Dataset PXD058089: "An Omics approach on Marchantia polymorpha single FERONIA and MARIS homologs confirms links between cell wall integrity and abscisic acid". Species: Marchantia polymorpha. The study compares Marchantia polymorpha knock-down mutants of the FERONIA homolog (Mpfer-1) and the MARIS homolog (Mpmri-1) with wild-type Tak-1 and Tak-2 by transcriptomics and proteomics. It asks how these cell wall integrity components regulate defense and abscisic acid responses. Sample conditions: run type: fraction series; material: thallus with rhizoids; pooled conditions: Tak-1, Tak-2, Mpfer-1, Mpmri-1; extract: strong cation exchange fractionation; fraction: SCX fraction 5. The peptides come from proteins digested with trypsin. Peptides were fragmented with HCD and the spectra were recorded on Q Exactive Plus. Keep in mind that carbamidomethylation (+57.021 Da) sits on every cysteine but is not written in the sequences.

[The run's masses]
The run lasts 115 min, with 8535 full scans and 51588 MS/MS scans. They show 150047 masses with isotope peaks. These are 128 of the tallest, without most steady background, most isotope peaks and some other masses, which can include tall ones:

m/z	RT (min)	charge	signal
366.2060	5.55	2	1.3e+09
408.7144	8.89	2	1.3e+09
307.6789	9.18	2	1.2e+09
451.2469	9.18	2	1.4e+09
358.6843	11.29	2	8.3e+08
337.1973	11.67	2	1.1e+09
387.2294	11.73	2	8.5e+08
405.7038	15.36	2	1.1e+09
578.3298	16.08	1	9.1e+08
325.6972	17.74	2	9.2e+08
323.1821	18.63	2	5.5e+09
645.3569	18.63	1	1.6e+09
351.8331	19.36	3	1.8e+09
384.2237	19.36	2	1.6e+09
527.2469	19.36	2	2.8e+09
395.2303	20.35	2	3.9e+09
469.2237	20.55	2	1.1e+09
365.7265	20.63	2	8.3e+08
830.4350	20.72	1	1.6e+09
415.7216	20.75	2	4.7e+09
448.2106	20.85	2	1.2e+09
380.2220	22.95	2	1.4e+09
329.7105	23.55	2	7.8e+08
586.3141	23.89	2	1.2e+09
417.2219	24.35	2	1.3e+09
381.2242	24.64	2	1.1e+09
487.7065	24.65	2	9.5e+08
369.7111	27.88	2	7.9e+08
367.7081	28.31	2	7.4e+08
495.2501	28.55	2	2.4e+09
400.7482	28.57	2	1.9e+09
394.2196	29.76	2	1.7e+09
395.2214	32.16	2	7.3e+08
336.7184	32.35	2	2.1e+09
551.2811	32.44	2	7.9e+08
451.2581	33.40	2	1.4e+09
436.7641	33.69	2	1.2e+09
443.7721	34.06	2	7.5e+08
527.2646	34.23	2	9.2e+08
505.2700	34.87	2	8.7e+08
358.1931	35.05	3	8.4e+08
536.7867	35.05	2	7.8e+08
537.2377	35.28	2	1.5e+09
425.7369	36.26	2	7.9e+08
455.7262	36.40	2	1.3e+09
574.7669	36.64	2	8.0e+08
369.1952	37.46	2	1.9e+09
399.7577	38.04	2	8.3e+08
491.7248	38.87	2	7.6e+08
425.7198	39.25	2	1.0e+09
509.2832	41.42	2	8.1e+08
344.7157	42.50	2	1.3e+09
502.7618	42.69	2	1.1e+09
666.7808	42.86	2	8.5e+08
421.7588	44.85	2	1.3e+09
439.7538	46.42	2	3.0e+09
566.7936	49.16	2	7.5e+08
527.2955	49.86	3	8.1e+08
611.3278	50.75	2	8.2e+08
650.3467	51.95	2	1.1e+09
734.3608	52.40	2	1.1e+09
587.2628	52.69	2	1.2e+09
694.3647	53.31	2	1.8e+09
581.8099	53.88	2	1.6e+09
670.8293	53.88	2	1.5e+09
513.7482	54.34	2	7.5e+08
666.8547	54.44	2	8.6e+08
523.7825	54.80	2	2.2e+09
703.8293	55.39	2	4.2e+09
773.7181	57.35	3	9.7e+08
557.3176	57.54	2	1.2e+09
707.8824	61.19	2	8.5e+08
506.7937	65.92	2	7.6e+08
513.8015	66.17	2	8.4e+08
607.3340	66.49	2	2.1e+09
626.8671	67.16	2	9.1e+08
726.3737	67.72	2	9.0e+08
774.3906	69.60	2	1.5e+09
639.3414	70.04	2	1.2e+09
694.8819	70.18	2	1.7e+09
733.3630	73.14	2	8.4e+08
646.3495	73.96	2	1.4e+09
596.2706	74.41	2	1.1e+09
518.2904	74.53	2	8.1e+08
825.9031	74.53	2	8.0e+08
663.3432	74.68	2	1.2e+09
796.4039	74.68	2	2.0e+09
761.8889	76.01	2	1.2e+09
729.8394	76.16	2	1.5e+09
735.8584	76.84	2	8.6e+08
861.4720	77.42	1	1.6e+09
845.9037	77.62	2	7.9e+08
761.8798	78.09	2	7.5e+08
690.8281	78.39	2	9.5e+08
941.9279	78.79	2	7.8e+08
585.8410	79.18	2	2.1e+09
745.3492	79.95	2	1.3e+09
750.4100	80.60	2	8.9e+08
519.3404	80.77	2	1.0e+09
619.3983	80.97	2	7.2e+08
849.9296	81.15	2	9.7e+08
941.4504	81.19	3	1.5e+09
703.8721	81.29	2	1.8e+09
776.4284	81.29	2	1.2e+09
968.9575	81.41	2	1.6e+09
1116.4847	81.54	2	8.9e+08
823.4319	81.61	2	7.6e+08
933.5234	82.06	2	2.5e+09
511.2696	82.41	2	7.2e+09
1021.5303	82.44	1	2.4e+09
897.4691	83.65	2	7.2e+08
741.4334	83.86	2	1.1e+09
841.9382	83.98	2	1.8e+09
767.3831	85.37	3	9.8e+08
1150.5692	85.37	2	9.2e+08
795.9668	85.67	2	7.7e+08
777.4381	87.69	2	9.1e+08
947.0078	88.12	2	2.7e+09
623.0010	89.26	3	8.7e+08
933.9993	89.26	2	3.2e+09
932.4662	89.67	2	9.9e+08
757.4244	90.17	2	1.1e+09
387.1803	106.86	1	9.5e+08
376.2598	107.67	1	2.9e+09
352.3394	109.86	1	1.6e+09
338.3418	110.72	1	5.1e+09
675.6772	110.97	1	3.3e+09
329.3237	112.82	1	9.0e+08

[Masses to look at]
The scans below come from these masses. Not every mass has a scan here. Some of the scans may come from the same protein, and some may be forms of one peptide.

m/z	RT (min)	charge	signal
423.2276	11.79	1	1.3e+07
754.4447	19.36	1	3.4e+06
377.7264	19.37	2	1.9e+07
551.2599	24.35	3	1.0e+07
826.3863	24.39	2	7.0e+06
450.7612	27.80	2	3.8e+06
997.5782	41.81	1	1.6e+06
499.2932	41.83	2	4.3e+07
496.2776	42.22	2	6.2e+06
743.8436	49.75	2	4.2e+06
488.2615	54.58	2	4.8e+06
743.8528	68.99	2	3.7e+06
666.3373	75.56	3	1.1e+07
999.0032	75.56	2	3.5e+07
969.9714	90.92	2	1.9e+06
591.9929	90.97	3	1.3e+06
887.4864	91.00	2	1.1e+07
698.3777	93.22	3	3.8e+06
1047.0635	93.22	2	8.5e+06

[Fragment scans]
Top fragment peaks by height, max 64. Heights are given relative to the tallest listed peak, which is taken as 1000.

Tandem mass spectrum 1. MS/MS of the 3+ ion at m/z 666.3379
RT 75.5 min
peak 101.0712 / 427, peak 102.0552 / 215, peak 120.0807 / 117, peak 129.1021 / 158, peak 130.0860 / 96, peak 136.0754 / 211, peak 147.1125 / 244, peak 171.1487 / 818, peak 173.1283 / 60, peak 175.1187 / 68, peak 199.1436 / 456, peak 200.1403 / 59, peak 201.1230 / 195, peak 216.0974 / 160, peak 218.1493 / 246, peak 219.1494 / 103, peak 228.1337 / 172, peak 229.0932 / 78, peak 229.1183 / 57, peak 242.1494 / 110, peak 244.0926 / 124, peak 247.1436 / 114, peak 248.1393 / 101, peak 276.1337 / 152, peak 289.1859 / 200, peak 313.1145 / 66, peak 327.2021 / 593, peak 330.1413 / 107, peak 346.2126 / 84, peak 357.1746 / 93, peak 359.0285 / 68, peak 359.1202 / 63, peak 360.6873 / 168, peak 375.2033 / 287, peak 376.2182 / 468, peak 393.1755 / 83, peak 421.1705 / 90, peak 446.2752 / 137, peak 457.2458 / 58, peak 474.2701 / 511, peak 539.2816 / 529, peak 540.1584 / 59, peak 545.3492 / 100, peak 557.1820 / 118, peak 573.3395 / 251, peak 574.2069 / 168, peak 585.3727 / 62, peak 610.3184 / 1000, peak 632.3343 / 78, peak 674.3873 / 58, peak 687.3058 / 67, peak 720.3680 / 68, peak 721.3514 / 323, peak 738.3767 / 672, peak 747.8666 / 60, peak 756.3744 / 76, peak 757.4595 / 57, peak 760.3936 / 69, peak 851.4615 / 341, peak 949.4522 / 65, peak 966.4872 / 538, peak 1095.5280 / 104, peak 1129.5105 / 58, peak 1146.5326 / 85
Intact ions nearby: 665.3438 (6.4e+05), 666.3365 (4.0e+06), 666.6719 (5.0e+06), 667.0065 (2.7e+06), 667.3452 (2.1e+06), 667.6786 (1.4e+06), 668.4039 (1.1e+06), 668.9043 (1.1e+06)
Fragment assignments:
mz,ion
610.3184,y6
171.1487,a2
738.3767,y7
327.2021,b3
966.4872,y9
539.2816,y5
474.2701,b4
376.2182,y4
199.1436,b2
101.0712,Imm-Q
851.4615,y8
721.3514,y7-NH3
375.2033,internal VQF
573.3395,b5
218.1493,y2
147.1125,y1
102.0552,Imm-E
136.0754,Imm-Y
289.1859,y3
201.1230,y2-NH3
228.1337,internal VQ
360.6873,y7-H2O++
216.0974,internal TN
129.1021,y1-H2O
276.1337,internal QF
446.2752,a4
244.0926,internal NE
120.0807,Imm-F
247.1436,internal FV
242.1494,internal LQ
330.1413,internal TNN
1095.5280,y10
219.1494,internal FV-CO
248.1393,internal QF-CO
130.0860,y1-NH3
357.1746,internal DLQ
1146.5326,b10
393.1755,internal AYSA
229.0932,internal NN
720.3680,y7-H2O
359.1202,internal NED
200.1403,y2-H2O
1129.5105,b10-NH3
457.2458,b4-NH3
674.3873,b6
229.1183,internal DL
Candidates, best first:
1. VVQFVTNNEDLQAYSAAK [near certain]
From: Clathrin adaptor alpha/beta/gamma-adaptin appendage Ig-like subdomain domain-containing protein (AXG93_4102s1020, A0A176VW45)

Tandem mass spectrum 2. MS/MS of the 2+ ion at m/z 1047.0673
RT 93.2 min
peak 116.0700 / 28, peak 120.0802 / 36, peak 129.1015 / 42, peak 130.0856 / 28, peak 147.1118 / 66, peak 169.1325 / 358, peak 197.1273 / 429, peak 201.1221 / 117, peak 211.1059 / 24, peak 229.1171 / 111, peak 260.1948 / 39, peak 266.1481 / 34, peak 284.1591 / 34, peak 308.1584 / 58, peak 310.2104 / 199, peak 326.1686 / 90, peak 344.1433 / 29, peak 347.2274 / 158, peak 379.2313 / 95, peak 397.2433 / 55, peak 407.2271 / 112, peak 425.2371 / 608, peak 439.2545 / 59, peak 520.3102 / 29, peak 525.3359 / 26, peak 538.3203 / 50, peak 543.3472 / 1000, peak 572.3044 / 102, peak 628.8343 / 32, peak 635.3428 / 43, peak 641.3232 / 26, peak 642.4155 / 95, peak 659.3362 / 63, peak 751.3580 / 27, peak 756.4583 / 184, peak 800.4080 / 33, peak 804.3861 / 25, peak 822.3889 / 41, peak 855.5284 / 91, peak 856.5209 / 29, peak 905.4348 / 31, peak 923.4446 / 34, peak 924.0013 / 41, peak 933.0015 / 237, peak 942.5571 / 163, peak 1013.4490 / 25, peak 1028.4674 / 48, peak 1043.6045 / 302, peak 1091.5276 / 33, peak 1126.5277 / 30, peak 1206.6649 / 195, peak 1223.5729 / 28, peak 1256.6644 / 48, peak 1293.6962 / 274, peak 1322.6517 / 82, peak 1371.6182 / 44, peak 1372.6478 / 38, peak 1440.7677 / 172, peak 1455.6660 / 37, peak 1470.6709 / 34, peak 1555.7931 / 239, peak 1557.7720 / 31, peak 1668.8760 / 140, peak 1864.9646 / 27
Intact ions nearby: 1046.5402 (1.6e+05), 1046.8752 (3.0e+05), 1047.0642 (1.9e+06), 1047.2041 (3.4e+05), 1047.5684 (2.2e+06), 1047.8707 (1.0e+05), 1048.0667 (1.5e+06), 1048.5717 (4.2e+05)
Fragment assignments:
mz,ion
543.3472,y5
425.2371,b4
197.1273,internal VP
169.1325,internal VP-CO
1043.6045,y10
1293.6962,y12
1555.7931,y14
933.0015,y17++
310.2104,internal PVL
1206.6649,y11
756.4583,y7
1440.7677,y13
942.5571,y9
347.2274,y3
1668.8760,y15
201.1221,a2
407.2271,b4-H2O
229.1171,b2
572.3044,internal PVLDF
642.4155,y6
855.5284,y8
326.1686,b3
147.1118,y1
659.3362,internal PVLDFS
308.1584,b3-H2O
397.2433,a4
538.3203,b5
635.3428,b6-H2O
129.1015,y1-H2O
924.0013,y17-H2O++
260.1948,y2
120.0802,Imm-F
284.1591,internal PVS
266.1481,internal PVS-H2O
800.4080,b7
520.3102,b5-H2O
130.0856,y1-NH3
525.3359,y5-H2O
211.1059,b2-H2O
Candidates, best first:
1. EVPVLDFSYTSVNVPVSLK [near certain]
From: Clathrin adaptor alpha/beta/gamma-adaptin appendage Ig-like subdomain domain-containing protein (AXG93_4102s1020, A0A176VW45)

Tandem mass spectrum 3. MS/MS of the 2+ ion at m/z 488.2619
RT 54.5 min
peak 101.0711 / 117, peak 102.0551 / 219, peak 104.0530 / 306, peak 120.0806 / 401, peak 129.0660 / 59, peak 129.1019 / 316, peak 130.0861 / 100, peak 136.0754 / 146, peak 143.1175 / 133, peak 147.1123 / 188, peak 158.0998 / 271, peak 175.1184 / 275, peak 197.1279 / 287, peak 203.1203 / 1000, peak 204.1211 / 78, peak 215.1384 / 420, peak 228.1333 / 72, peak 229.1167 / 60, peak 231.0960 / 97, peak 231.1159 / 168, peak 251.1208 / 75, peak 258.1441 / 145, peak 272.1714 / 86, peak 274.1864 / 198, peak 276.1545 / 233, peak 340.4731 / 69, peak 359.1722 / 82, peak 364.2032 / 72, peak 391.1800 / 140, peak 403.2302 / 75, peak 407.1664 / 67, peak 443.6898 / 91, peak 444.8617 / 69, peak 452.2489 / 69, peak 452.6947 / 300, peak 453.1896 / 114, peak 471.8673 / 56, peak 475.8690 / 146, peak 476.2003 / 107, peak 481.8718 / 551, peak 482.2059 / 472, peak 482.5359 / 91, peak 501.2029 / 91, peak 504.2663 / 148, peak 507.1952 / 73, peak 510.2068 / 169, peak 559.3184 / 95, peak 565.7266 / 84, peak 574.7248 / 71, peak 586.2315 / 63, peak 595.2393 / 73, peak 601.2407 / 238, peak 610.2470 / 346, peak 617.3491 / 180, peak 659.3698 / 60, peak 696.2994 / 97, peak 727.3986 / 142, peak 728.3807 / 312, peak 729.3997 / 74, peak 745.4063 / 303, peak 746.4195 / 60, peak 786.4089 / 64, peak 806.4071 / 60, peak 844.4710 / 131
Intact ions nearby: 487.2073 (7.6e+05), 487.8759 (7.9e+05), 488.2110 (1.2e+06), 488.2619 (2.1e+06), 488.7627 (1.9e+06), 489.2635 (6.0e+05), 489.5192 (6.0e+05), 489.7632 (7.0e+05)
Fragment assignments:
mz,ion
203.1203,a2
129.1019,y1-H2O
728.3807,y6-NH3
104.0530,Imm-M
745.4063,y6
276.1545,y2
102.0551,Imm-E
147.1123,y1
617.3491,y5
231.1159,b2
504.2663,y4
258.1441,y2-H2O
727.3986,y6-H2O
391.1800,y3
844.4710,y7
101.0711,Imm-Q
130.0861,y1-NH3
359.1722,b3
204.1211,a2 isotope
364.2032,y6-H2O++
Candidates, best first:
1. MVQLLDEK [near certain]
From: Clathrin adaptor alpha/beta/gamma-adaptin appendage Ig-like subdomain domain-containing protein (AXG93_4102s1020, A0A176VW45)

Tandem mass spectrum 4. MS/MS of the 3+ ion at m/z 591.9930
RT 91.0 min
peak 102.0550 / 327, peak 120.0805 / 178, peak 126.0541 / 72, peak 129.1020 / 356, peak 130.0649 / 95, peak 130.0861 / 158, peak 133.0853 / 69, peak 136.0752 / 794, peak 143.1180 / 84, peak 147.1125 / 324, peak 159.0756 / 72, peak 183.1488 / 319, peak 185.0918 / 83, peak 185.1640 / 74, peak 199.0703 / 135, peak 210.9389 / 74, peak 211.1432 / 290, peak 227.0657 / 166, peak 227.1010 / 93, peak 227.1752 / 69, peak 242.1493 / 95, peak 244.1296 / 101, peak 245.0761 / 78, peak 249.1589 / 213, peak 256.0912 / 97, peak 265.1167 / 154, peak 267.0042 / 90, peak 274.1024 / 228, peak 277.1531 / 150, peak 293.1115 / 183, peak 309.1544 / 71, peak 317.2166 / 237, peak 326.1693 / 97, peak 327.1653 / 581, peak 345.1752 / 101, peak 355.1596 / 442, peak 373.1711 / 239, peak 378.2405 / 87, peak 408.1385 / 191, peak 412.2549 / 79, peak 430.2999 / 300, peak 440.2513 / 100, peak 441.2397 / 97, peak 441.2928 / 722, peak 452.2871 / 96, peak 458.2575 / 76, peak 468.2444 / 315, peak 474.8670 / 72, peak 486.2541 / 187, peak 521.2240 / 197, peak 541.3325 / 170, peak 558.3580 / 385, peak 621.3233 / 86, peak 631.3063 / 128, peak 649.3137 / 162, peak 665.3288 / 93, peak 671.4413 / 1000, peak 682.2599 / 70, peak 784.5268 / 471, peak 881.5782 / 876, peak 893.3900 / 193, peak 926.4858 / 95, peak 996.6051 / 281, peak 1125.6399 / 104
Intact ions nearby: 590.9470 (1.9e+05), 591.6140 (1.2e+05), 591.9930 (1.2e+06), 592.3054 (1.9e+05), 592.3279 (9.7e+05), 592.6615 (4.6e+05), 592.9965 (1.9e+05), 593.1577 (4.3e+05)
Fragment assignments:
mz,ion
671.4413,y6
881.5782,y8
136.0752,Imm-Y
441.2928,y8++
784.5268,y7
355.1596,b4-H2O
558.3580,y5
129.1020,y1-H2O
102.0550,a1
147.1125,y1
183.1488,internal PL-CO
468.2444,b5-H2O
430.2999,y4
211.1432,internal PL
996.6051,y9
373.1711,b4
317.2166,y3
274.1024,b3
249.1589,internal LY-CO
521.2240,internal LYED
893.3900,b8
408.1385,internal YED
486.2541,b5
293.1115,internal YE
541.3325,y5-NH3
227.0657,internal ED-H2O
649.3137,b6
130.0861,y1-NH3
265.1167,internal YE-CO
277.1531,internal LY
199.0703,b2-H2O
631.3063,b6-H2O
1125.6399,y10
345.1752,a4
244.1296,internal SGV
326.1693,internal DPL
256.0912,b3-H2O
452.2871,internal PLIQ
242.1493,internal IQ
621.3233,a6
412.2549,internal IQIG
245.0761,internal ED
458.2575,a5
227.1752,internal LI
Candidates, best first:
1. ESGVLYEDPLIQIGIK [near certain]
From: Clathrin adaptor alpha/beta/gamma-adaptin appendage Ig-like subdomain domain-containing protein (AXG93_4102s1020, A0A176VW45)

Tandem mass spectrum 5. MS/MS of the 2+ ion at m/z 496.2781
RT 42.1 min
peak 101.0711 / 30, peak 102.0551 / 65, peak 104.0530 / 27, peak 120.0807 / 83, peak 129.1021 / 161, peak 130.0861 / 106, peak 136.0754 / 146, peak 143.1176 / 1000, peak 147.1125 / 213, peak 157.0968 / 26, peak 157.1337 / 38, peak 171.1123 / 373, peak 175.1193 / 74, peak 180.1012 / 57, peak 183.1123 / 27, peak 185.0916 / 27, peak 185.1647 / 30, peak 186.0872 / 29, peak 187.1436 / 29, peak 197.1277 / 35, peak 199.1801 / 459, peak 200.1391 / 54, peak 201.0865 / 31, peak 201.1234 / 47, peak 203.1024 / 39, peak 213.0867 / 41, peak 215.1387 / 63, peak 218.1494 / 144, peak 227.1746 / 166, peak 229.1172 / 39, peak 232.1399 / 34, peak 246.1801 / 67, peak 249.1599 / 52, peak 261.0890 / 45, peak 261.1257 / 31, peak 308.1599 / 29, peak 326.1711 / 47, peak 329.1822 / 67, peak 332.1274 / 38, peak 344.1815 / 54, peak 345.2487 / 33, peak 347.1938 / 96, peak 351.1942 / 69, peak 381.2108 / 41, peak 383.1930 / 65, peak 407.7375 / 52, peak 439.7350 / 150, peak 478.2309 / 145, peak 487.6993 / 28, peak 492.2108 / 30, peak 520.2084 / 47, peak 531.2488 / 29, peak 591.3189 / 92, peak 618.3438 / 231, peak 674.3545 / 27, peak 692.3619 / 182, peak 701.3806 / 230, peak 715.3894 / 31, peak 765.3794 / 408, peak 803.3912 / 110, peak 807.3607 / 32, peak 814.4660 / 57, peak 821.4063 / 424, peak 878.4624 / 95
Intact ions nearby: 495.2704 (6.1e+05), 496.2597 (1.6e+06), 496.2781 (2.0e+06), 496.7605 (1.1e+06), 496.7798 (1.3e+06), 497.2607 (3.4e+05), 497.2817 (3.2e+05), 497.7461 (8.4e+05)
Fragment assignments:
mz,ion
199.1801,a2
765.3794,y7
618.3438,y6
701.3806,y7-CH4SO
147.1125,y1
227.1746,b2
129.1021,y1-H2O
439.7350,y8++
130.0861,y1-NH3
878.4624,y8
351.1942,y7-CH4SO++
246.1801,y2
383.1930,y7++
814.4660,y8-CH4SO
407.7375,y8-CH4SO++
345.2487,y3
104.0530,Imm-M
Candidates, best first:
1. ILM[+15.9949]GTDVVK [near certain]
From: Clathrin adaptor alpha/beta/gamma-adaptin appendage Ig-like subdomain domain-containing protein (AXG93_4102s1020, A0A176VW45)
Likely co-fragmented peptide: AVETLMEAK (2+), giving b2 171.1123, y2 218.1494, y3 347.1938, y4 478.2309, y5 591.3189, y6 692.3619, y7 821.4063

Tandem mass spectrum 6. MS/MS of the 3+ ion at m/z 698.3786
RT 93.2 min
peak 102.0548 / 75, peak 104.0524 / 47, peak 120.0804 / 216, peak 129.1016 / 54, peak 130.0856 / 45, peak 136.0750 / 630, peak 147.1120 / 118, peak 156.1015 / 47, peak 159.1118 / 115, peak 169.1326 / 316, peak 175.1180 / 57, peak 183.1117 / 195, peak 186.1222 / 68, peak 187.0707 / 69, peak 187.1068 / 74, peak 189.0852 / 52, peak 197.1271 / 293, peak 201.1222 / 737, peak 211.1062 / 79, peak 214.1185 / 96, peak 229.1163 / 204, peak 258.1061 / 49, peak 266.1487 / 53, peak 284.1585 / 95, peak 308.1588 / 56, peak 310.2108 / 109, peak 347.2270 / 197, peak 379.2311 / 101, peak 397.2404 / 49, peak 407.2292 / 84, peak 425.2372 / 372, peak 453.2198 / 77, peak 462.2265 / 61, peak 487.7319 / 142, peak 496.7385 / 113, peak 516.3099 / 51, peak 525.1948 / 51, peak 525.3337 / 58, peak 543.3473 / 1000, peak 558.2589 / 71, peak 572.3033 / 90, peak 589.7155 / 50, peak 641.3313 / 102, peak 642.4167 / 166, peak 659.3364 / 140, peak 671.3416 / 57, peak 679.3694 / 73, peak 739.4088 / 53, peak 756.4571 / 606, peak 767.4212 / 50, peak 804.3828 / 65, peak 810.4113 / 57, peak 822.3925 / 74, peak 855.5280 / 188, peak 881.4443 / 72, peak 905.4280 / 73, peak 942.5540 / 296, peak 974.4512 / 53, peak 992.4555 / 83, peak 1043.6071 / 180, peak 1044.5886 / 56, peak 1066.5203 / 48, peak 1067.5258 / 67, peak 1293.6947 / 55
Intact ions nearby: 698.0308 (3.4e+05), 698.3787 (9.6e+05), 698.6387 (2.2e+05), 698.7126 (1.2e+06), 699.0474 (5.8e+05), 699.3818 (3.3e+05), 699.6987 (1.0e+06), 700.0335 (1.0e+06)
The same neutral mass as scan 2, at another charge and at about the same time. Shared peaks include scan 2's y3, y5, y6, y7, y8, y9, y10 and y12.
Fragment assignments:
mz,ion
543.3473,y5
201.1222,a2
136.0750,Imm-Y
756.4571,y7
425.2372,b4
169.1326,internal VP-CO
942.5540,y9
197.1271,internal VP
120.0804,Imm-F
229.1163,b2
347.2270,y3
855.5280,y8
1043.6071,y10
642.4167,y6
659.3364,internal PVLDFS
147.1120,y1
159.1118,internal SV-CO
310.2108,internal PVL
214.1185,internal VN
284.1585,internal PVS
572.3033,internal PVLDF
407.2292,b4-H2O
211.1062,b2-H2O
102.0548,a1
187.1068,internal SV
186.1222,internal VN-CO
525.3337,y5-H2O
308.1588,b3-H2O
1293.6947,y12
129.1016,y1-H2O
266.1487,internal PVS-H2O
189.0852,internal TS
397.2404,a4
130.0856,y1-NH3
Candidates, best first:
1. EVPVLDFSYTSVNVPVSLK [near certain]
From: Clathrin adaptor alpha/beta/gamma-adaptin appendage Ig-like subdomain domain-containing protein (AXG93_4102s1020, A0A176VW45)

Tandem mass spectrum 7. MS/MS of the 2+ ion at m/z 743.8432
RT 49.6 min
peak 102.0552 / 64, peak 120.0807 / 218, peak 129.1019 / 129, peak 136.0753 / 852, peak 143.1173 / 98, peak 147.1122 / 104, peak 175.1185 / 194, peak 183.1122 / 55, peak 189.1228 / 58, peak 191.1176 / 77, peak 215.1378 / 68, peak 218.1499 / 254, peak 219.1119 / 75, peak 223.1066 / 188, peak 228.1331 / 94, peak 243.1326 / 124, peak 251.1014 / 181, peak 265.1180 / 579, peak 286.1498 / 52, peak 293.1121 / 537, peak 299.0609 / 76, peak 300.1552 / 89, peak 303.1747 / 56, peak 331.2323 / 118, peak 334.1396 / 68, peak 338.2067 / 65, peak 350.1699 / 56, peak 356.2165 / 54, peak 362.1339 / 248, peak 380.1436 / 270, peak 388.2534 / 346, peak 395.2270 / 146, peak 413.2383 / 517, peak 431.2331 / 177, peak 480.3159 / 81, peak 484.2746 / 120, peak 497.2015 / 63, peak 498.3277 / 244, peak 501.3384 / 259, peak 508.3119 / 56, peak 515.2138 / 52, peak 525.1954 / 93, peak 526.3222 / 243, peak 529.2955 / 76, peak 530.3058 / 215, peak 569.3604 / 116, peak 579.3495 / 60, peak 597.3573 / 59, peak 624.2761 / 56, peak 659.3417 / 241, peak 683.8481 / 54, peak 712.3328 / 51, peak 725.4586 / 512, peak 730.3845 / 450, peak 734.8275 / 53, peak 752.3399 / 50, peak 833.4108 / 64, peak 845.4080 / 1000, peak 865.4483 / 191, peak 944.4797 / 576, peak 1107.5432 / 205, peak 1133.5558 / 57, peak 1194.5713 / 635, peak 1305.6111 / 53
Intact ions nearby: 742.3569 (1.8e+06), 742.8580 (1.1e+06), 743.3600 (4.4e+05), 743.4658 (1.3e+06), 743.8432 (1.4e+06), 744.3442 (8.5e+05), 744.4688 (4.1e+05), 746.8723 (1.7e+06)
Fragment assignments:
mz,ion
845.4080,y7
136.0753,Imm-Y
1194.5713,y10
265.1180,a2
944.4797,y8
293.1121,b2
730.3845,y6
380.1436,b3
362.1339,b3-H2O
659.3417,y5
530.3058,y4
1107.5432,y9
175.1185,y1
223.1066,internal SY-CO
251.1014,internal SY
431.2331,y3
228.1331,internal VQ
525.1954,b4-H2O
300.1552,internal AEV
102.0552,Imm-E
350.1699,internal SYV
303.1747,y2
624.2761,b5-H2O
734.8275,prec-H2O++
1305.6111,y11-H2O
286.1498,y2-NH3
Candidates, best first:
1. YESYVDAEVQQR [near certain]
From: Clathrin adaptor alpha/beta/gamma-adaptin appendage Ig-like subdomain domain-containing protein (AXG93_4102s1020, A0A176VW45)

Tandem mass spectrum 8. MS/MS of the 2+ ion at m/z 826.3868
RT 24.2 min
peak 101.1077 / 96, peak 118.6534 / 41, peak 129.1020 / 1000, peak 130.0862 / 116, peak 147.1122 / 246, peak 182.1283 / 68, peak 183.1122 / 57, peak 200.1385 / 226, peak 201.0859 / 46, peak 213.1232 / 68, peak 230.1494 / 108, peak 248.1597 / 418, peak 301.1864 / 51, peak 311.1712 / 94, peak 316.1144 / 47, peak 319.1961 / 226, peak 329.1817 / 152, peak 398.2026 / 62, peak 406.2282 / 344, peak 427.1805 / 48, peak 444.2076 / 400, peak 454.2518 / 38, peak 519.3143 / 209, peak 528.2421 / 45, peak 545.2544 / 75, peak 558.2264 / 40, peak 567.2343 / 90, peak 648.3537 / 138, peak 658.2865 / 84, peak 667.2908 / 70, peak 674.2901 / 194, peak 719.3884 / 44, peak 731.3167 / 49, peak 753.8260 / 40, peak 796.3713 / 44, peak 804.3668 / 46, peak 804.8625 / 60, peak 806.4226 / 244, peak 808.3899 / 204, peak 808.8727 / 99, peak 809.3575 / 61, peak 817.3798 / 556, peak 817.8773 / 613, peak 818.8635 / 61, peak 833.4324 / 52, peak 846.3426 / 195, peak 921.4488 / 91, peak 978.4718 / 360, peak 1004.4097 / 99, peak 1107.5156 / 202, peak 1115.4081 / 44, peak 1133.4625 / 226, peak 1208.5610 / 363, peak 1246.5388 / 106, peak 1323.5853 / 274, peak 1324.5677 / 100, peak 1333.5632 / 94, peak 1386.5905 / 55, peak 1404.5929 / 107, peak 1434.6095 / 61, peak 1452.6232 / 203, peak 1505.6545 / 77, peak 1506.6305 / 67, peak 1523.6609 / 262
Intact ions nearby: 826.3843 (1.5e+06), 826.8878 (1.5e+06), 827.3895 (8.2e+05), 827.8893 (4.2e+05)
Fragment assignments:
mz,ion
129.1020,y1-H2O
817.8773,prec-NH3++
817.3798,prec-H2O++
248.1597,y2
444.2076,b4
1208.5610,y12
978.4718,y10
406.2282,y4
1323.5853,y13
1523.6609,y15
147.1122,y1
806.4226,y8
319.1961,y3
1133.4625,b11
200.1385,b2
519.3143,y5
1452.6232,y14
1107.5156,y11
846.3426,b8
674.2901,b6
329.1817,b3
648.3537,y6
130.0862,y1-NH3
230.1494,y2-H2O
1404.5929,b14
1246.5388,b12
1004.4097,b10
101.1077,a1
311.1712,b3-H2O
1333.5632,b13
921.4488,y9
567.2343,b11++
658.2865,b13-H2O++
1505.6545,b15
545.2544,b5
667.2908,b13++
182.1283,b2-H2O
1506.6305,y15-NH3
1434.6095,y14-H2O
183.1122,b2-NH3
1386.5905,b14-H2O
301.1864,a3
731.3167,b7
427.1805,b4-NH3
316.1144,internal AED
201.0859,internal AE
719.3884,y7
753.8260,y15-NH3++
558.2264,b11-H2O++
Candidates, best first:
1. KAEDTEGDSAELSATK [near certain]
From: Clathrin adaptor alpha/beta/gamma-adaptin appendage Ig-like subdomain domain-containing protein (AXG93_4102s1020, A0A176VW45)

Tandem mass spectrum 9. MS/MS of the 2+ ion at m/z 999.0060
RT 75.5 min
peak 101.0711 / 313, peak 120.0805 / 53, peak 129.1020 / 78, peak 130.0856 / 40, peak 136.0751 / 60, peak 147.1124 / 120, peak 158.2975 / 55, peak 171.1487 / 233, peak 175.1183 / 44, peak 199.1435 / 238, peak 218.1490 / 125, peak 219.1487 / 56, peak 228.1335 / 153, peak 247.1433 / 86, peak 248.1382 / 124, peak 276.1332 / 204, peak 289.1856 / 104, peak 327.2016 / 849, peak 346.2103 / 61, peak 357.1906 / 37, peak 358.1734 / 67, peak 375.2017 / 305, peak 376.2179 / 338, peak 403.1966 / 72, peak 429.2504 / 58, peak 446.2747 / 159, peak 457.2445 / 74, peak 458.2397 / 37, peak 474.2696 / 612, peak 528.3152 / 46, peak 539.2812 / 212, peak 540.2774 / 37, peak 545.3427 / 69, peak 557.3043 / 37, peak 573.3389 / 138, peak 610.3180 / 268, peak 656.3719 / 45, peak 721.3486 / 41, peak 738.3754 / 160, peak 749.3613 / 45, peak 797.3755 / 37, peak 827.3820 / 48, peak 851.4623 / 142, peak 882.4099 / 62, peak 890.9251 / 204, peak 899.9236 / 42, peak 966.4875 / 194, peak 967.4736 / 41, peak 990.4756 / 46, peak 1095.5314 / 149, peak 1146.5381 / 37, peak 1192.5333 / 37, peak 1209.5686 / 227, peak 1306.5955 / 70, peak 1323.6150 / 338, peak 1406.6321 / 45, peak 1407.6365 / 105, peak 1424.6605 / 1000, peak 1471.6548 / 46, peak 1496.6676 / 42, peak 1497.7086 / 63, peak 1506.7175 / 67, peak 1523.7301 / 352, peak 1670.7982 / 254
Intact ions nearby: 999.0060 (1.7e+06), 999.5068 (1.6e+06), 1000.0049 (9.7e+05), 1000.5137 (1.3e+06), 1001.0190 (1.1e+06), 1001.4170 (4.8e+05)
Same neutral mass as scan 1, in a different charge state and at about the same time. Shared peaks include scan 1's y3, y4, y5, y6, y7, y8, y9 and y10.
Fragment assignments:
mz,ion
1424.6605,y13
327.2016,b3
474.2696,b4
1523.7301,y14
376.2179,y4
1323.6150,y12
101.0711,Imm-Q
375.2017,internal VQF
610.3180,y6
1670.7982,y15
199.1435,b2
171.1487,a2
1209.5686,y11
539.2812,y5
276.1332,internal QF
890.9251,y16-H2O++
966.4875,y9
738.3754,y7
446.2747,a4
228.1335,internal VQ
1095.5314,y10
851.4623,y8
573.3389,b5
218.1490,y2
248.1382,internal QF-CO
147.1124,y1
1407.6365,y13-NH3
289.1856,y3
247.1433,internal FV
129.1020,y1-H2O
457.2445,b4-NH3
1306.5955,y12-NH3
545.3427,a5
136.0751,Imm-Y
219.1487,internal FV-CO
120.0805,Imm-F
827.3820,y15-NH3++
656.3719,b6-H2O
899.9236,y16++
721.3486,y7-NH3
130.0856,y1-NH3
1146.5381,b10
Candidates, best first:
1. VVQFVTNNEDLQAYSAAK [near certain]
From: Clathrin adaptor alpha/beta/gamma-adaptin appendage Ig-like subdomain domain-containing protein (AXG93_4102s1020, A0A176VW45)

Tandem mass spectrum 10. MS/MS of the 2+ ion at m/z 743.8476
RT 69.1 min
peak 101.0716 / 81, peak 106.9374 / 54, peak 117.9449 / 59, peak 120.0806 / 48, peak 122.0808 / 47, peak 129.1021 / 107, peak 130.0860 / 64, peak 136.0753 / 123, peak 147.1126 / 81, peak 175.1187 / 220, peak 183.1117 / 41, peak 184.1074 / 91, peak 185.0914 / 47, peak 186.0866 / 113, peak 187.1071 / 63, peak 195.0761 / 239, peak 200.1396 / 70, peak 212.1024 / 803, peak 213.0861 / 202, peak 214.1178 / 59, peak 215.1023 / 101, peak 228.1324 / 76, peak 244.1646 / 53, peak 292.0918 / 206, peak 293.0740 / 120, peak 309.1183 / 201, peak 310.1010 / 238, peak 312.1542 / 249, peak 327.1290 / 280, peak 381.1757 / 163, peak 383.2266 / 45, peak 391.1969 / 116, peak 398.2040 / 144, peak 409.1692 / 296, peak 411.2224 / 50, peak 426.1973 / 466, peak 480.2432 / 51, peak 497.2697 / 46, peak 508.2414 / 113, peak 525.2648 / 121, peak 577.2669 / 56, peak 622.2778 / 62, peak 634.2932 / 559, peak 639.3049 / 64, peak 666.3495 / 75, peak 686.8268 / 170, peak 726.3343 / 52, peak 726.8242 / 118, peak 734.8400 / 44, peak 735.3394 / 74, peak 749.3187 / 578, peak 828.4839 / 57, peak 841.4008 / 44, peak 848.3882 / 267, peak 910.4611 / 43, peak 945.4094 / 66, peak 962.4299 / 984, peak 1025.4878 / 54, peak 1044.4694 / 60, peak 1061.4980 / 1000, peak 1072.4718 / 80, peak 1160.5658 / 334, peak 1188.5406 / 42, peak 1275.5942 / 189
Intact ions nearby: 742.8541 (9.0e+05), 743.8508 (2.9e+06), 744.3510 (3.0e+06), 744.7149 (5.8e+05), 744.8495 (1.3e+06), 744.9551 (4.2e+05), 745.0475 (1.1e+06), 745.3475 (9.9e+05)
Fragment assignments:
mz,ion
1061.4980,y9
962.4299,y8
212.1024,b2
749.3187,y6
634.2932,y5
426.1973,b4
1160.5658,y10
409.1692,b4-NH3
327.1290,b3
848.3882,y7
312.1542,internal PDV
195.0761,b2-NH3
310.1010,b3-NH3
175.1187,y1
213.0861,internal PD
309.1183,b3-H2O
1275.5942,y11
686.8268,y12++
398.2040,a4
525.2648,b5
391.1969,y3
508.2414,b5-NH3
215.1023,internal DV
184.1074,a2
735.3394,prec-NH3++
945.4094,y8-NH3
639.3049,b6
187.1071,internal DV-CO
622.2778,b6-NH3
1044.4694,y9-NH3
214.1178,internal VN
577.2669,y4
411.2224,internal PDVV
185.0914,internal PD-CO
497.2697,a5
734.8400,prec-H2O++
Candidates, best first:
1. NPDVVNVDGWSER [near certain]
From: Clathrin adaptor alpha/beta/gamma-adaptin appendage Ig-like subdomain domain-containing protein (AXG93_4102s1020, A0A176VW45)

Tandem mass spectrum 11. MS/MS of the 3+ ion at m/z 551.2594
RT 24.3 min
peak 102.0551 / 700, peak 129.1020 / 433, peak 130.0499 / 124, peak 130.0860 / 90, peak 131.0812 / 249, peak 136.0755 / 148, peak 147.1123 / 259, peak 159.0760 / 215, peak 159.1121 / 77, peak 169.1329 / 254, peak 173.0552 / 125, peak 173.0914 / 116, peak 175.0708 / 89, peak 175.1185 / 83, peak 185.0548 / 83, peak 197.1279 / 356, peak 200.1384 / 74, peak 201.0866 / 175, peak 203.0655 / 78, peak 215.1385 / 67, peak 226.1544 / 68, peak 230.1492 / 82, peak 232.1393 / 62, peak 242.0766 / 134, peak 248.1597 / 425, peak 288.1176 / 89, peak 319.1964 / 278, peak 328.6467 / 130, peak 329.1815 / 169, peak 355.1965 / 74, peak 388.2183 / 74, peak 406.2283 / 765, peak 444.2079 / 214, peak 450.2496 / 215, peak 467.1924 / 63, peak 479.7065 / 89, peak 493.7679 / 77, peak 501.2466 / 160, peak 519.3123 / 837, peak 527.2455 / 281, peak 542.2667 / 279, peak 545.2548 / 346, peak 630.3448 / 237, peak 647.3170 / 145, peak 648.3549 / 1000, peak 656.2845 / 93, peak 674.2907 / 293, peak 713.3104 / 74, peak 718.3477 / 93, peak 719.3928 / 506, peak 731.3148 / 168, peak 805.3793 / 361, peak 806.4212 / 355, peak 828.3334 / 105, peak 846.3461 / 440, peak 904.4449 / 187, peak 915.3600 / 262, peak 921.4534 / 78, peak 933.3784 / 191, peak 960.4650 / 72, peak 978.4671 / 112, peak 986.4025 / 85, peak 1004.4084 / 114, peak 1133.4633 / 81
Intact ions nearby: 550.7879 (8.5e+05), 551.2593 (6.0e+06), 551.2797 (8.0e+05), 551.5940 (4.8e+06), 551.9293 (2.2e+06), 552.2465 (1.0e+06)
The same neutral mass as scan 8, in a different charge state and at about the same time. Recurring here: scan 8's y3, y4, y5, y6, y7, y8, y9 and y10.
Fragment assignments:
mz,ion
648.3549,y6
519.3123,y5
406.2283,y4
102.0551,Imm-E
719.3928,y7
846.3461,b8
129.1020,y1-H2O
248.1597,y2
806.4212,y8
545.2548,b5
674.2907,b6
527.2455,b5-H2O
319.1964,y3
915.3600,b9-H2O
147.1123,y1
131.0812,internal SA-CO
630.3448,y6-H2O
159.0760,internal SA
444.2079,b4
933.3784,b9
201.0866,internal AE
329.1815,b3
731.3148,b7
328.6467,b6-H2O++
173.0552,internal GD
173.0914,internal AT
1004.4084,b10
978.4671,y10
828.3334,b8-H2O
656.2845,b6-H2O
130.0860,y1-NH3
175.0708,internal DS-CO
288.1176,internal TEG
986.4025,b10-H2O
185.0548,internal DS-H2O
230.1492,y2-H2O
1133.4633,b11
921.4534,y9
203.0655,internal DS
713.3104,b7-H2O
200.1384,b2
388.2183,y4-H2O
960.4650,y10-H2O
467.1924,b9++
Candidates, best first:
1. KAEDTEGDSAELSATK [near certain]
From: Clathrin adaptor alpha/beta/gamma-adaptin appendage Ig-like subdomain domain-containing protein (AXG93_4102s1020, A0A176VW45)

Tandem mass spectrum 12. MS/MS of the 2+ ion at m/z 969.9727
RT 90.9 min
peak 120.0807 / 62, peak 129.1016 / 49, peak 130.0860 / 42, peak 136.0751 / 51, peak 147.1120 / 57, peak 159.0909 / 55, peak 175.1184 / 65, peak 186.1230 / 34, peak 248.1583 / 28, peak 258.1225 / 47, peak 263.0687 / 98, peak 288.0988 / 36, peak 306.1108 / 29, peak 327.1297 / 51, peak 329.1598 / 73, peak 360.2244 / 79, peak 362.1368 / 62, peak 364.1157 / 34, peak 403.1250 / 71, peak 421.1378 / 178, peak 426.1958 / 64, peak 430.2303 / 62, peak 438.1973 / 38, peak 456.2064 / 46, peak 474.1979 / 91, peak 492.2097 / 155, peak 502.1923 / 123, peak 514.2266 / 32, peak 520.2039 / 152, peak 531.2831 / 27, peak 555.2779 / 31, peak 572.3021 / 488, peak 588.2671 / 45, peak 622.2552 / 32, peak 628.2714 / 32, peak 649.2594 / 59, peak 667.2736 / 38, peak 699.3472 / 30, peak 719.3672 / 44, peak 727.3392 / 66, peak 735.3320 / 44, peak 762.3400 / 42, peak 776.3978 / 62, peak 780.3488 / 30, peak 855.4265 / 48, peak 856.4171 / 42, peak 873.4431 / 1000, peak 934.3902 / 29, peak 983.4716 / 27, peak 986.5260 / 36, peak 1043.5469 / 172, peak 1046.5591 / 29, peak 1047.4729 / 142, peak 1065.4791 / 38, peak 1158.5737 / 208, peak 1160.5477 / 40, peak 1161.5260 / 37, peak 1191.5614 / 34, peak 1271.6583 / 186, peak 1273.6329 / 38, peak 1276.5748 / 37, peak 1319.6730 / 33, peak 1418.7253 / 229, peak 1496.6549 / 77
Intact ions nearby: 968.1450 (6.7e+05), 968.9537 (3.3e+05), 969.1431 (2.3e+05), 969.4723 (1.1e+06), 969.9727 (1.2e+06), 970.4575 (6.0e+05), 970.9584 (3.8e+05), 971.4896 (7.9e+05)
Fragment assignments:
mz,ion
873.4431,y8
572.3021,y5
1418.7253,y13
1158.5737,y11
1271.6583,y12
421.1378,b4
1043.5469,y10
492.2097,a5
520.2039,b5
1047.4729,b10-H2O
502.1923,b5-H2O
263.0687,internal M[+15.9949]D
474.1979,internal FPDN
360.2244,y3
403.1250,b4-H2O
426.1958,internal PDNV
776.3978,y7
120.0807,Imm-F
362.1368,internal M[+15.9949]DV
649.2594,b6-H2O
147.1120,y1
327.1297,internal PDN
129.1016,y1-H2O
855.4265,y8-H2O
456.2064,b5-CH4SO
719.3672,y6
762.3400,b7-H2O
130.0860,y1-NH3
856.4171,y8-NH3
667.2736,b6
1065.4791,b10
288.0988,b3-H2O
986.5260,y9
364.1157,internal TM[+15.9949]D
628.2714,internal PGFPDN
514.2266,internal PGFPD
555.2779,y5-NH3
780.3488,b7
934.3902,b9-H2O
306.1108,b3
Candidates, best first:
1. GTM[+15.9949]DVFLDGLPGFPDNVK isolated at M+1 [very likely]

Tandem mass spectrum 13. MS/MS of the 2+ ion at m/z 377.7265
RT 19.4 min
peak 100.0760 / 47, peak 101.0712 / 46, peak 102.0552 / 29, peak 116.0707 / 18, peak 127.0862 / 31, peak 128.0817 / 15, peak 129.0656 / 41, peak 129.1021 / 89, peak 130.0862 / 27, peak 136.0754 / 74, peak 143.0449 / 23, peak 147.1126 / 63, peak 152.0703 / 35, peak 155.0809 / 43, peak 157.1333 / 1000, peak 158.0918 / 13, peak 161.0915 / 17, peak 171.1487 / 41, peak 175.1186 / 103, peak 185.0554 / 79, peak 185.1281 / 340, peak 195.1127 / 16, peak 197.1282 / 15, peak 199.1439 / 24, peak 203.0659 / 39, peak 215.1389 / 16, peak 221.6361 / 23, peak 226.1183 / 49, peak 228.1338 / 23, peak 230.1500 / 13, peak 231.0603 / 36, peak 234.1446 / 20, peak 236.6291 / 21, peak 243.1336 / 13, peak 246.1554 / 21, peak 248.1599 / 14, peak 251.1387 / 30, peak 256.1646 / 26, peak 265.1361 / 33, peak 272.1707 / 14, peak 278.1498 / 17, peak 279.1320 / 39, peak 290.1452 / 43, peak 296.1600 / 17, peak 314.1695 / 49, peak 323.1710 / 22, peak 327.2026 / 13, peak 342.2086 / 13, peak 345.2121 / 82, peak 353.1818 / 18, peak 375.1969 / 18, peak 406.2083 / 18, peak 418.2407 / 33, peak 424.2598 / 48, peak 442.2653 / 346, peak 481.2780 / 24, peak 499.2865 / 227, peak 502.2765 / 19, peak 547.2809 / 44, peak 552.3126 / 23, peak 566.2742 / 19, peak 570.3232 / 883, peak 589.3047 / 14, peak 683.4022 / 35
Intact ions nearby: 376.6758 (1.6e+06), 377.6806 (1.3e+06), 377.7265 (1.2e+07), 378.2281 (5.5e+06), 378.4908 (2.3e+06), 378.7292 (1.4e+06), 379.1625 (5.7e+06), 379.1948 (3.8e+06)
Fragment assignments:
mz,ion
157.1333,a2
570.3232,y6
442.2653,y4
185.1281,b2
499.2865,y5
129.1021,y1-H2O
345.2121,y3
147.1126,y1
226.1183,internal AGP
101.0712,internal AG-CO
155.0809,internal GP
129.0656,internal AG
683.4022,y7
127.0862,internal GP-CO
130.0862,y1-NH3
256.1646,b3
481.2780,y5-H2O
552.3126,y6-H2O
221.6361,y4++
323.1710,internal AGPP
353.1818,internal GPPT
278.1498,internal PPT-H2O
296.1600,internal PPT
195.1127,internal PP
248.1599,y2
327.2026,y3-H2O
230.1500,y2-H2O
342.2086,y7++
Candidates, best first:
1. ALAGPPTK [near certain]
From: Clathrin adaptor alpha/beta/gamma-adaptin appendage Ig-like subdomain domain-containing protein (AXG93_4102s1020, A0A176VW45)

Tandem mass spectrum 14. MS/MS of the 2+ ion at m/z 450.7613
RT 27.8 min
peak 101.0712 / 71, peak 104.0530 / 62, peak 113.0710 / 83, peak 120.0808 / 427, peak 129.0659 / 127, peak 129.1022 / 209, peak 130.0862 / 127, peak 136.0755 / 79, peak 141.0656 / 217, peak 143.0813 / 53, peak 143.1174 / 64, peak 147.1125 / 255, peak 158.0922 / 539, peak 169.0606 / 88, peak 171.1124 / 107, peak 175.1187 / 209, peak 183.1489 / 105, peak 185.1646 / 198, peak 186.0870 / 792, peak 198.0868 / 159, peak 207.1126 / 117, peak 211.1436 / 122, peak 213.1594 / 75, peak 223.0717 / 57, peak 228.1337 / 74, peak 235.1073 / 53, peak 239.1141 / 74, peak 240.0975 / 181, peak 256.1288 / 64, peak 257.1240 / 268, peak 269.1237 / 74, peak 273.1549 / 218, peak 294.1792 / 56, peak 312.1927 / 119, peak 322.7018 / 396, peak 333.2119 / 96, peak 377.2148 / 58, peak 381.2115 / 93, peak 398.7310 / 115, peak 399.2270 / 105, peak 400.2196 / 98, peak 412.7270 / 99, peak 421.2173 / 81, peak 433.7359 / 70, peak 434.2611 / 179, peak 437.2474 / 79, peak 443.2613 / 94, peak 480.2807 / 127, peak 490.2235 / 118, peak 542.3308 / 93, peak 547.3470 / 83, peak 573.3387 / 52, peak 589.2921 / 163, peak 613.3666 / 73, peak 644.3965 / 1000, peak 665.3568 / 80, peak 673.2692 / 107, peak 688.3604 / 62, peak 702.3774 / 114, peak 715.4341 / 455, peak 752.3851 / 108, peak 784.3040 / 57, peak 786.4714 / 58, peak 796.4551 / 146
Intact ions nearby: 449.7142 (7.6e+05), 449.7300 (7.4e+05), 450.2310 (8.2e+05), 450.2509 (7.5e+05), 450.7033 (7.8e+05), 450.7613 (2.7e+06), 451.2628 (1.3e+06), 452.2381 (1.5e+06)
Fragment assignments:
mz,ion
644.3965,y6
186.0870,b2
158.0922,a2
715.4341,y7
322.7018,y6++
257.1240,b3
147.1125,y1
129.1022,y1-H2O
240.0975,b3-NH3
434.2611,y4
130.0862,y1-NH3
211.1436,internal PL
312.1927,internal PLT
183.1489,internal PL-CO
333.2119,y3
169.0606,b2-NH3
547.3470,y5
239.1141,b3-H2O
786.4714,y8
294.1792,internal PLT-H2O
143.0813,internal AA
Candidates, best first:
1. NAAPLTSVK [near certain]
From: Clathrin adaptor alpha/beta/gamma-adaptin appendage Ig-like subdomain domain-containing protein (AXG93_4102s1020, A0A176VW45)

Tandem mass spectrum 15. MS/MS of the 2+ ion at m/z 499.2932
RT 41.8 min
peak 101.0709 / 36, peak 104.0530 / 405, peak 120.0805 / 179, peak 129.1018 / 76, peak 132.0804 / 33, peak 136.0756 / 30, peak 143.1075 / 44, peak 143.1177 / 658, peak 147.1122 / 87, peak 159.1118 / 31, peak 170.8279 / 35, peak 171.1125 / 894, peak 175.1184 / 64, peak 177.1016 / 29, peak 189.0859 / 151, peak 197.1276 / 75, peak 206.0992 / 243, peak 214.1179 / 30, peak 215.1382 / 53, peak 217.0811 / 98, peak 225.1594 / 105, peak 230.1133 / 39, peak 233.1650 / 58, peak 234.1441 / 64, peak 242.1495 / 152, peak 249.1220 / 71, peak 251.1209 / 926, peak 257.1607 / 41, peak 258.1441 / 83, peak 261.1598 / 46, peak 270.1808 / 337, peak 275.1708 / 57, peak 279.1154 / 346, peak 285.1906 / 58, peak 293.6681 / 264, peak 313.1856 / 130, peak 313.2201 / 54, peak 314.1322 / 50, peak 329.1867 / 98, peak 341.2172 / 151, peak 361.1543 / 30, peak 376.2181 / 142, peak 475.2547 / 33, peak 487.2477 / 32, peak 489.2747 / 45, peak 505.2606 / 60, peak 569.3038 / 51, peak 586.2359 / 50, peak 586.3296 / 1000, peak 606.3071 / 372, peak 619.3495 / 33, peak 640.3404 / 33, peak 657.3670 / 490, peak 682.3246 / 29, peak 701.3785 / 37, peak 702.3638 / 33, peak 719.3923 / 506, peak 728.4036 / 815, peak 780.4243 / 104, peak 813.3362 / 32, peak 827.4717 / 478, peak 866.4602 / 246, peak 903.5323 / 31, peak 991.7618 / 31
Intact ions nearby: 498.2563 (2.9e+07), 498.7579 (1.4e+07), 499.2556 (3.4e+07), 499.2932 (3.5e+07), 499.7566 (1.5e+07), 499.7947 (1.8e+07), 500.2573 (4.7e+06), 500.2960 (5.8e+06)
Fragment assignments:
mz,ion
586.3296,y5
171.1125,b2
728.4036,y7
143.1177,a2
657.3670,y6
827.4717,y8
270.1808,b3
293.6681,y5++
242.1495,internal VAA
341.2172,b4
329.1867,y6++
175.1184,y1
313.2201,a4
569.3038,y5-NH3
489.2747,y4
640.3404,y6-NH3
Candidates, best first:
1. AVVAAPSNLR [near certain]
From: Clathrin adaptor alpha/beta/gamma-adaptin appendage Ig-like subdomain domain-containing protein (AXG93_4102s1020, A0A176VW45)

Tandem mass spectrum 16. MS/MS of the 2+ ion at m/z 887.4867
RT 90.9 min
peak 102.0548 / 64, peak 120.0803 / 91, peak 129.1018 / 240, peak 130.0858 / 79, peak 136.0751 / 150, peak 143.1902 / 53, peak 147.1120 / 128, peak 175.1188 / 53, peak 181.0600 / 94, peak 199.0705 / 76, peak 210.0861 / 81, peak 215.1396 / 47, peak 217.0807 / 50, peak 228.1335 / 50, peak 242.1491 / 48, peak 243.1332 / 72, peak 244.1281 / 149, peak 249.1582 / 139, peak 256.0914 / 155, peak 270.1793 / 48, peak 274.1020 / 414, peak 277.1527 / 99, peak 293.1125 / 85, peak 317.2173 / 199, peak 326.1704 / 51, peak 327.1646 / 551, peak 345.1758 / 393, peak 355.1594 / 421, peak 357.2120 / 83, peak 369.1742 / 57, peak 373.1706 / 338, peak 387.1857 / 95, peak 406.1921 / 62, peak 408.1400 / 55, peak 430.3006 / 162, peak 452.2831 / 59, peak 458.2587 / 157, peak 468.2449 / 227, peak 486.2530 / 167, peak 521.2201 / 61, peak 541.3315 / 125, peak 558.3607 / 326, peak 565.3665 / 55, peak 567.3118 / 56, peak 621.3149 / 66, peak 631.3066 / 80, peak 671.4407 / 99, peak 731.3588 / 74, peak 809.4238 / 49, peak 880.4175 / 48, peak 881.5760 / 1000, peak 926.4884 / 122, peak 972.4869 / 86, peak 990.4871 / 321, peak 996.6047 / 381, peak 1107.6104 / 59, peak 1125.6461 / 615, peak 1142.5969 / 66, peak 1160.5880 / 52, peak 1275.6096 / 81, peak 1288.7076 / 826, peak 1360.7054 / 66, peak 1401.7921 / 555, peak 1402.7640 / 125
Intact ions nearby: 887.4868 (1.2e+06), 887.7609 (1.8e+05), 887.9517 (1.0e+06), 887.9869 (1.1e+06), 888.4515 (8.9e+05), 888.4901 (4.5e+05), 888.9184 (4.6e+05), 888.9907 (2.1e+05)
The same neutral mass as scan 4, in a different charge state and at about the same time. The peaks in common include scan 4's y1, y3, y4, y5, y6, y8, y9 and y10.
Fragment assignments:
mz,ion
881.5760,y8
1288.7076,y11
1125.6461,y10
1401.7921,y12
355.1594,b4-H2O
274.1020,b3
345.1758,a4
996.6047,y9
373.1706,b4
558.3607,y5
129.1018,y1-H2O
468.2449,b5-H2O
317.2173,y3
486.2530,b5
430.3006,y4
458.2587,a5
256.0914,b3-H2O
136.0751,Imm-Y
244.1281,internal SGV
249.1582,internal LY-CO
147.1120,y1
541.3315,y5-NH3
671.4407,y6
277.1527,internal LY
293.1125,internal YE
357.2120,internal SGVL
631.3066,b6-H2O
130.0858,y1-NH3
199.0705,b2-H2O
102.0548,a1
406.1921,internal LYE
521.2201,internal LYED
452.2831,internal PLIQ
565.3665,internal PLIQI
408.1400,internal YED
326.1704,internal DPL
217.0807,b2
242.1491,internal IQ
270.1793,internal GVL
Candidates, best first:
1. ESGVLYEDPLIQIGIK [near certain]
From: Clathrin adaptor alpha/beta/gamma-adaptin appendage Ig-like subdomain domain-containing protein (AXG93_4102s1020, A0A176VW45)

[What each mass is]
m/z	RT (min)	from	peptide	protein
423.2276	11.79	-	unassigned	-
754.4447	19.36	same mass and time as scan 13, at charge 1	ALAGPPTK	Clathrin adaptor alpha/beta/gamma-adaptin appendage Ig-like subdomain domain-containing protein (A0A176VW45)
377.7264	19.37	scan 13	ALAGPPTK	Clathrin adaptor alpha/beta/gamma-adaptin appendage Ig-like subdomain domain-containing protein (A0A176VW45)
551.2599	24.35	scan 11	KAEDTEGDSAELSATK	Clathrin adaptor alpha/beta/gamma-adaptin appendage Ig-like subdomain domain-containing protein (A0A176VW45)
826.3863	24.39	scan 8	KAEDTEGDSAELSATK	Clathrin adaptor alpha/beta/gamma-adaptin appendage Ig-like subdomain domain-containing protein (A0A176VW45)
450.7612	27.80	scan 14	NAAPLTSVK	Clathrin adaptor alpha/beta/gamma-adaptin appendage Ig-like subdomain domain-containing protein (A0A176VW45)
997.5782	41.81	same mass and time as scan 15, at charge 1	AVVAAPSNLR	Clathrin adaptor alpha/beta/gamma-adaptin appendage Ig-like subdomain domain-containing protein (A0A176VW45)
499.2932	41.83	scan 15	AVVAAPSNLR	Clathrin adaptor alpha/beta/gamma-adaptin appendage Ig-like subdomain domain-containing protein (A0A176VW45)
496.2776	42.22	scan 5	ILM[+15.9949]GTDVVK	Clathrin adaptor alpha/beta/gamma-adaptin appendage Ig-like subdomain domain-containing protein (A0A176VW45)
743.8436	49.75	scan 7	YESYVDAEVQQR	Clathrin adaptor alpha/beta/gamma-adaptin appendage Ig-like subdomain domain-containing protein (A0A176VW45)
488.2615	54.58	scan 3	MVQLLDEK	Clathrin adaptor alpha/beta/gamma-adaptin appendage Ig-like subdomain domain-containing protein (A0A176VW45)
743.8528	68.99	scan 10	NPDVVNVDGWSER	Clathrin adaptor alpha/beta/gamma-adaptin appendage Ig-like subdomain domain-containing protein (A0A176VW45)
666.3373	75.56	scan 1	VVQFVTNNEDLQAYSAAK	Clathrin adaptor alpha/beta/gamma-adaptin appendage Ig-like subdomain domain-containing protein (A0A176VW45)
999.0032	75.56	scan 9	VVQFVTNNEDLQAYSAAK	Clathrin adaptor alpha/beta/gamma-adaptin appendage Ig-like subdomain domain-containing protein (A0A176VW45)
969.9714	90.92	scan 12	GTM[+15.9949]DVFLDGLPGFPDNVK isolated at M+1	-
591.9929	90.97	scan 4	ESGVLYEDPLIQIGIK	Clathrin adaptor alpha/beta/gamma-adaptin appendage Ig-like subdomain domain-containing protein (A0A176VW45)
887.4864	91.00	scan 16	ESGVLYEDPLIQIGIK	Clathrin adaptor alpha/beta/gamma-adaptin appendage Ig-like subdomain domain-containing protein (A0A176VW45)
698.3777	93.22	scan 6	EVPVLDFSYTSVNVPVSLK	Clathrin adaptor alpha/beta/gamma-adaptin appendage Ig-like subdomain domain-containing protein (A0A176VW45)
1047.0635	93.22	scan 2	EVPVLDFSYTSVNVPVSLK	Clathrin adaptor alpha/beta/gamma-adaptin appendage Ig-like subdomain domain-containing protein (A0A176VW45)

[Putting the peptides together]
- Scans 1, 2, 3, 4, 5, 6, 7, 8, 9, 10, 11, 13, 14, 15 and 16: 11 peptides of Clathrin adaptor alpha/beta/gamma-adaptin appendage Ig-like subdomain domain-containing protein (AXG93_4102s1020, A0A176VW45). These scans cover residues 236-256, 343-351, 537-554, 642-653, 687-702, 868-883, 901-919, 949-967 and 994-1001 of its 1099 residues.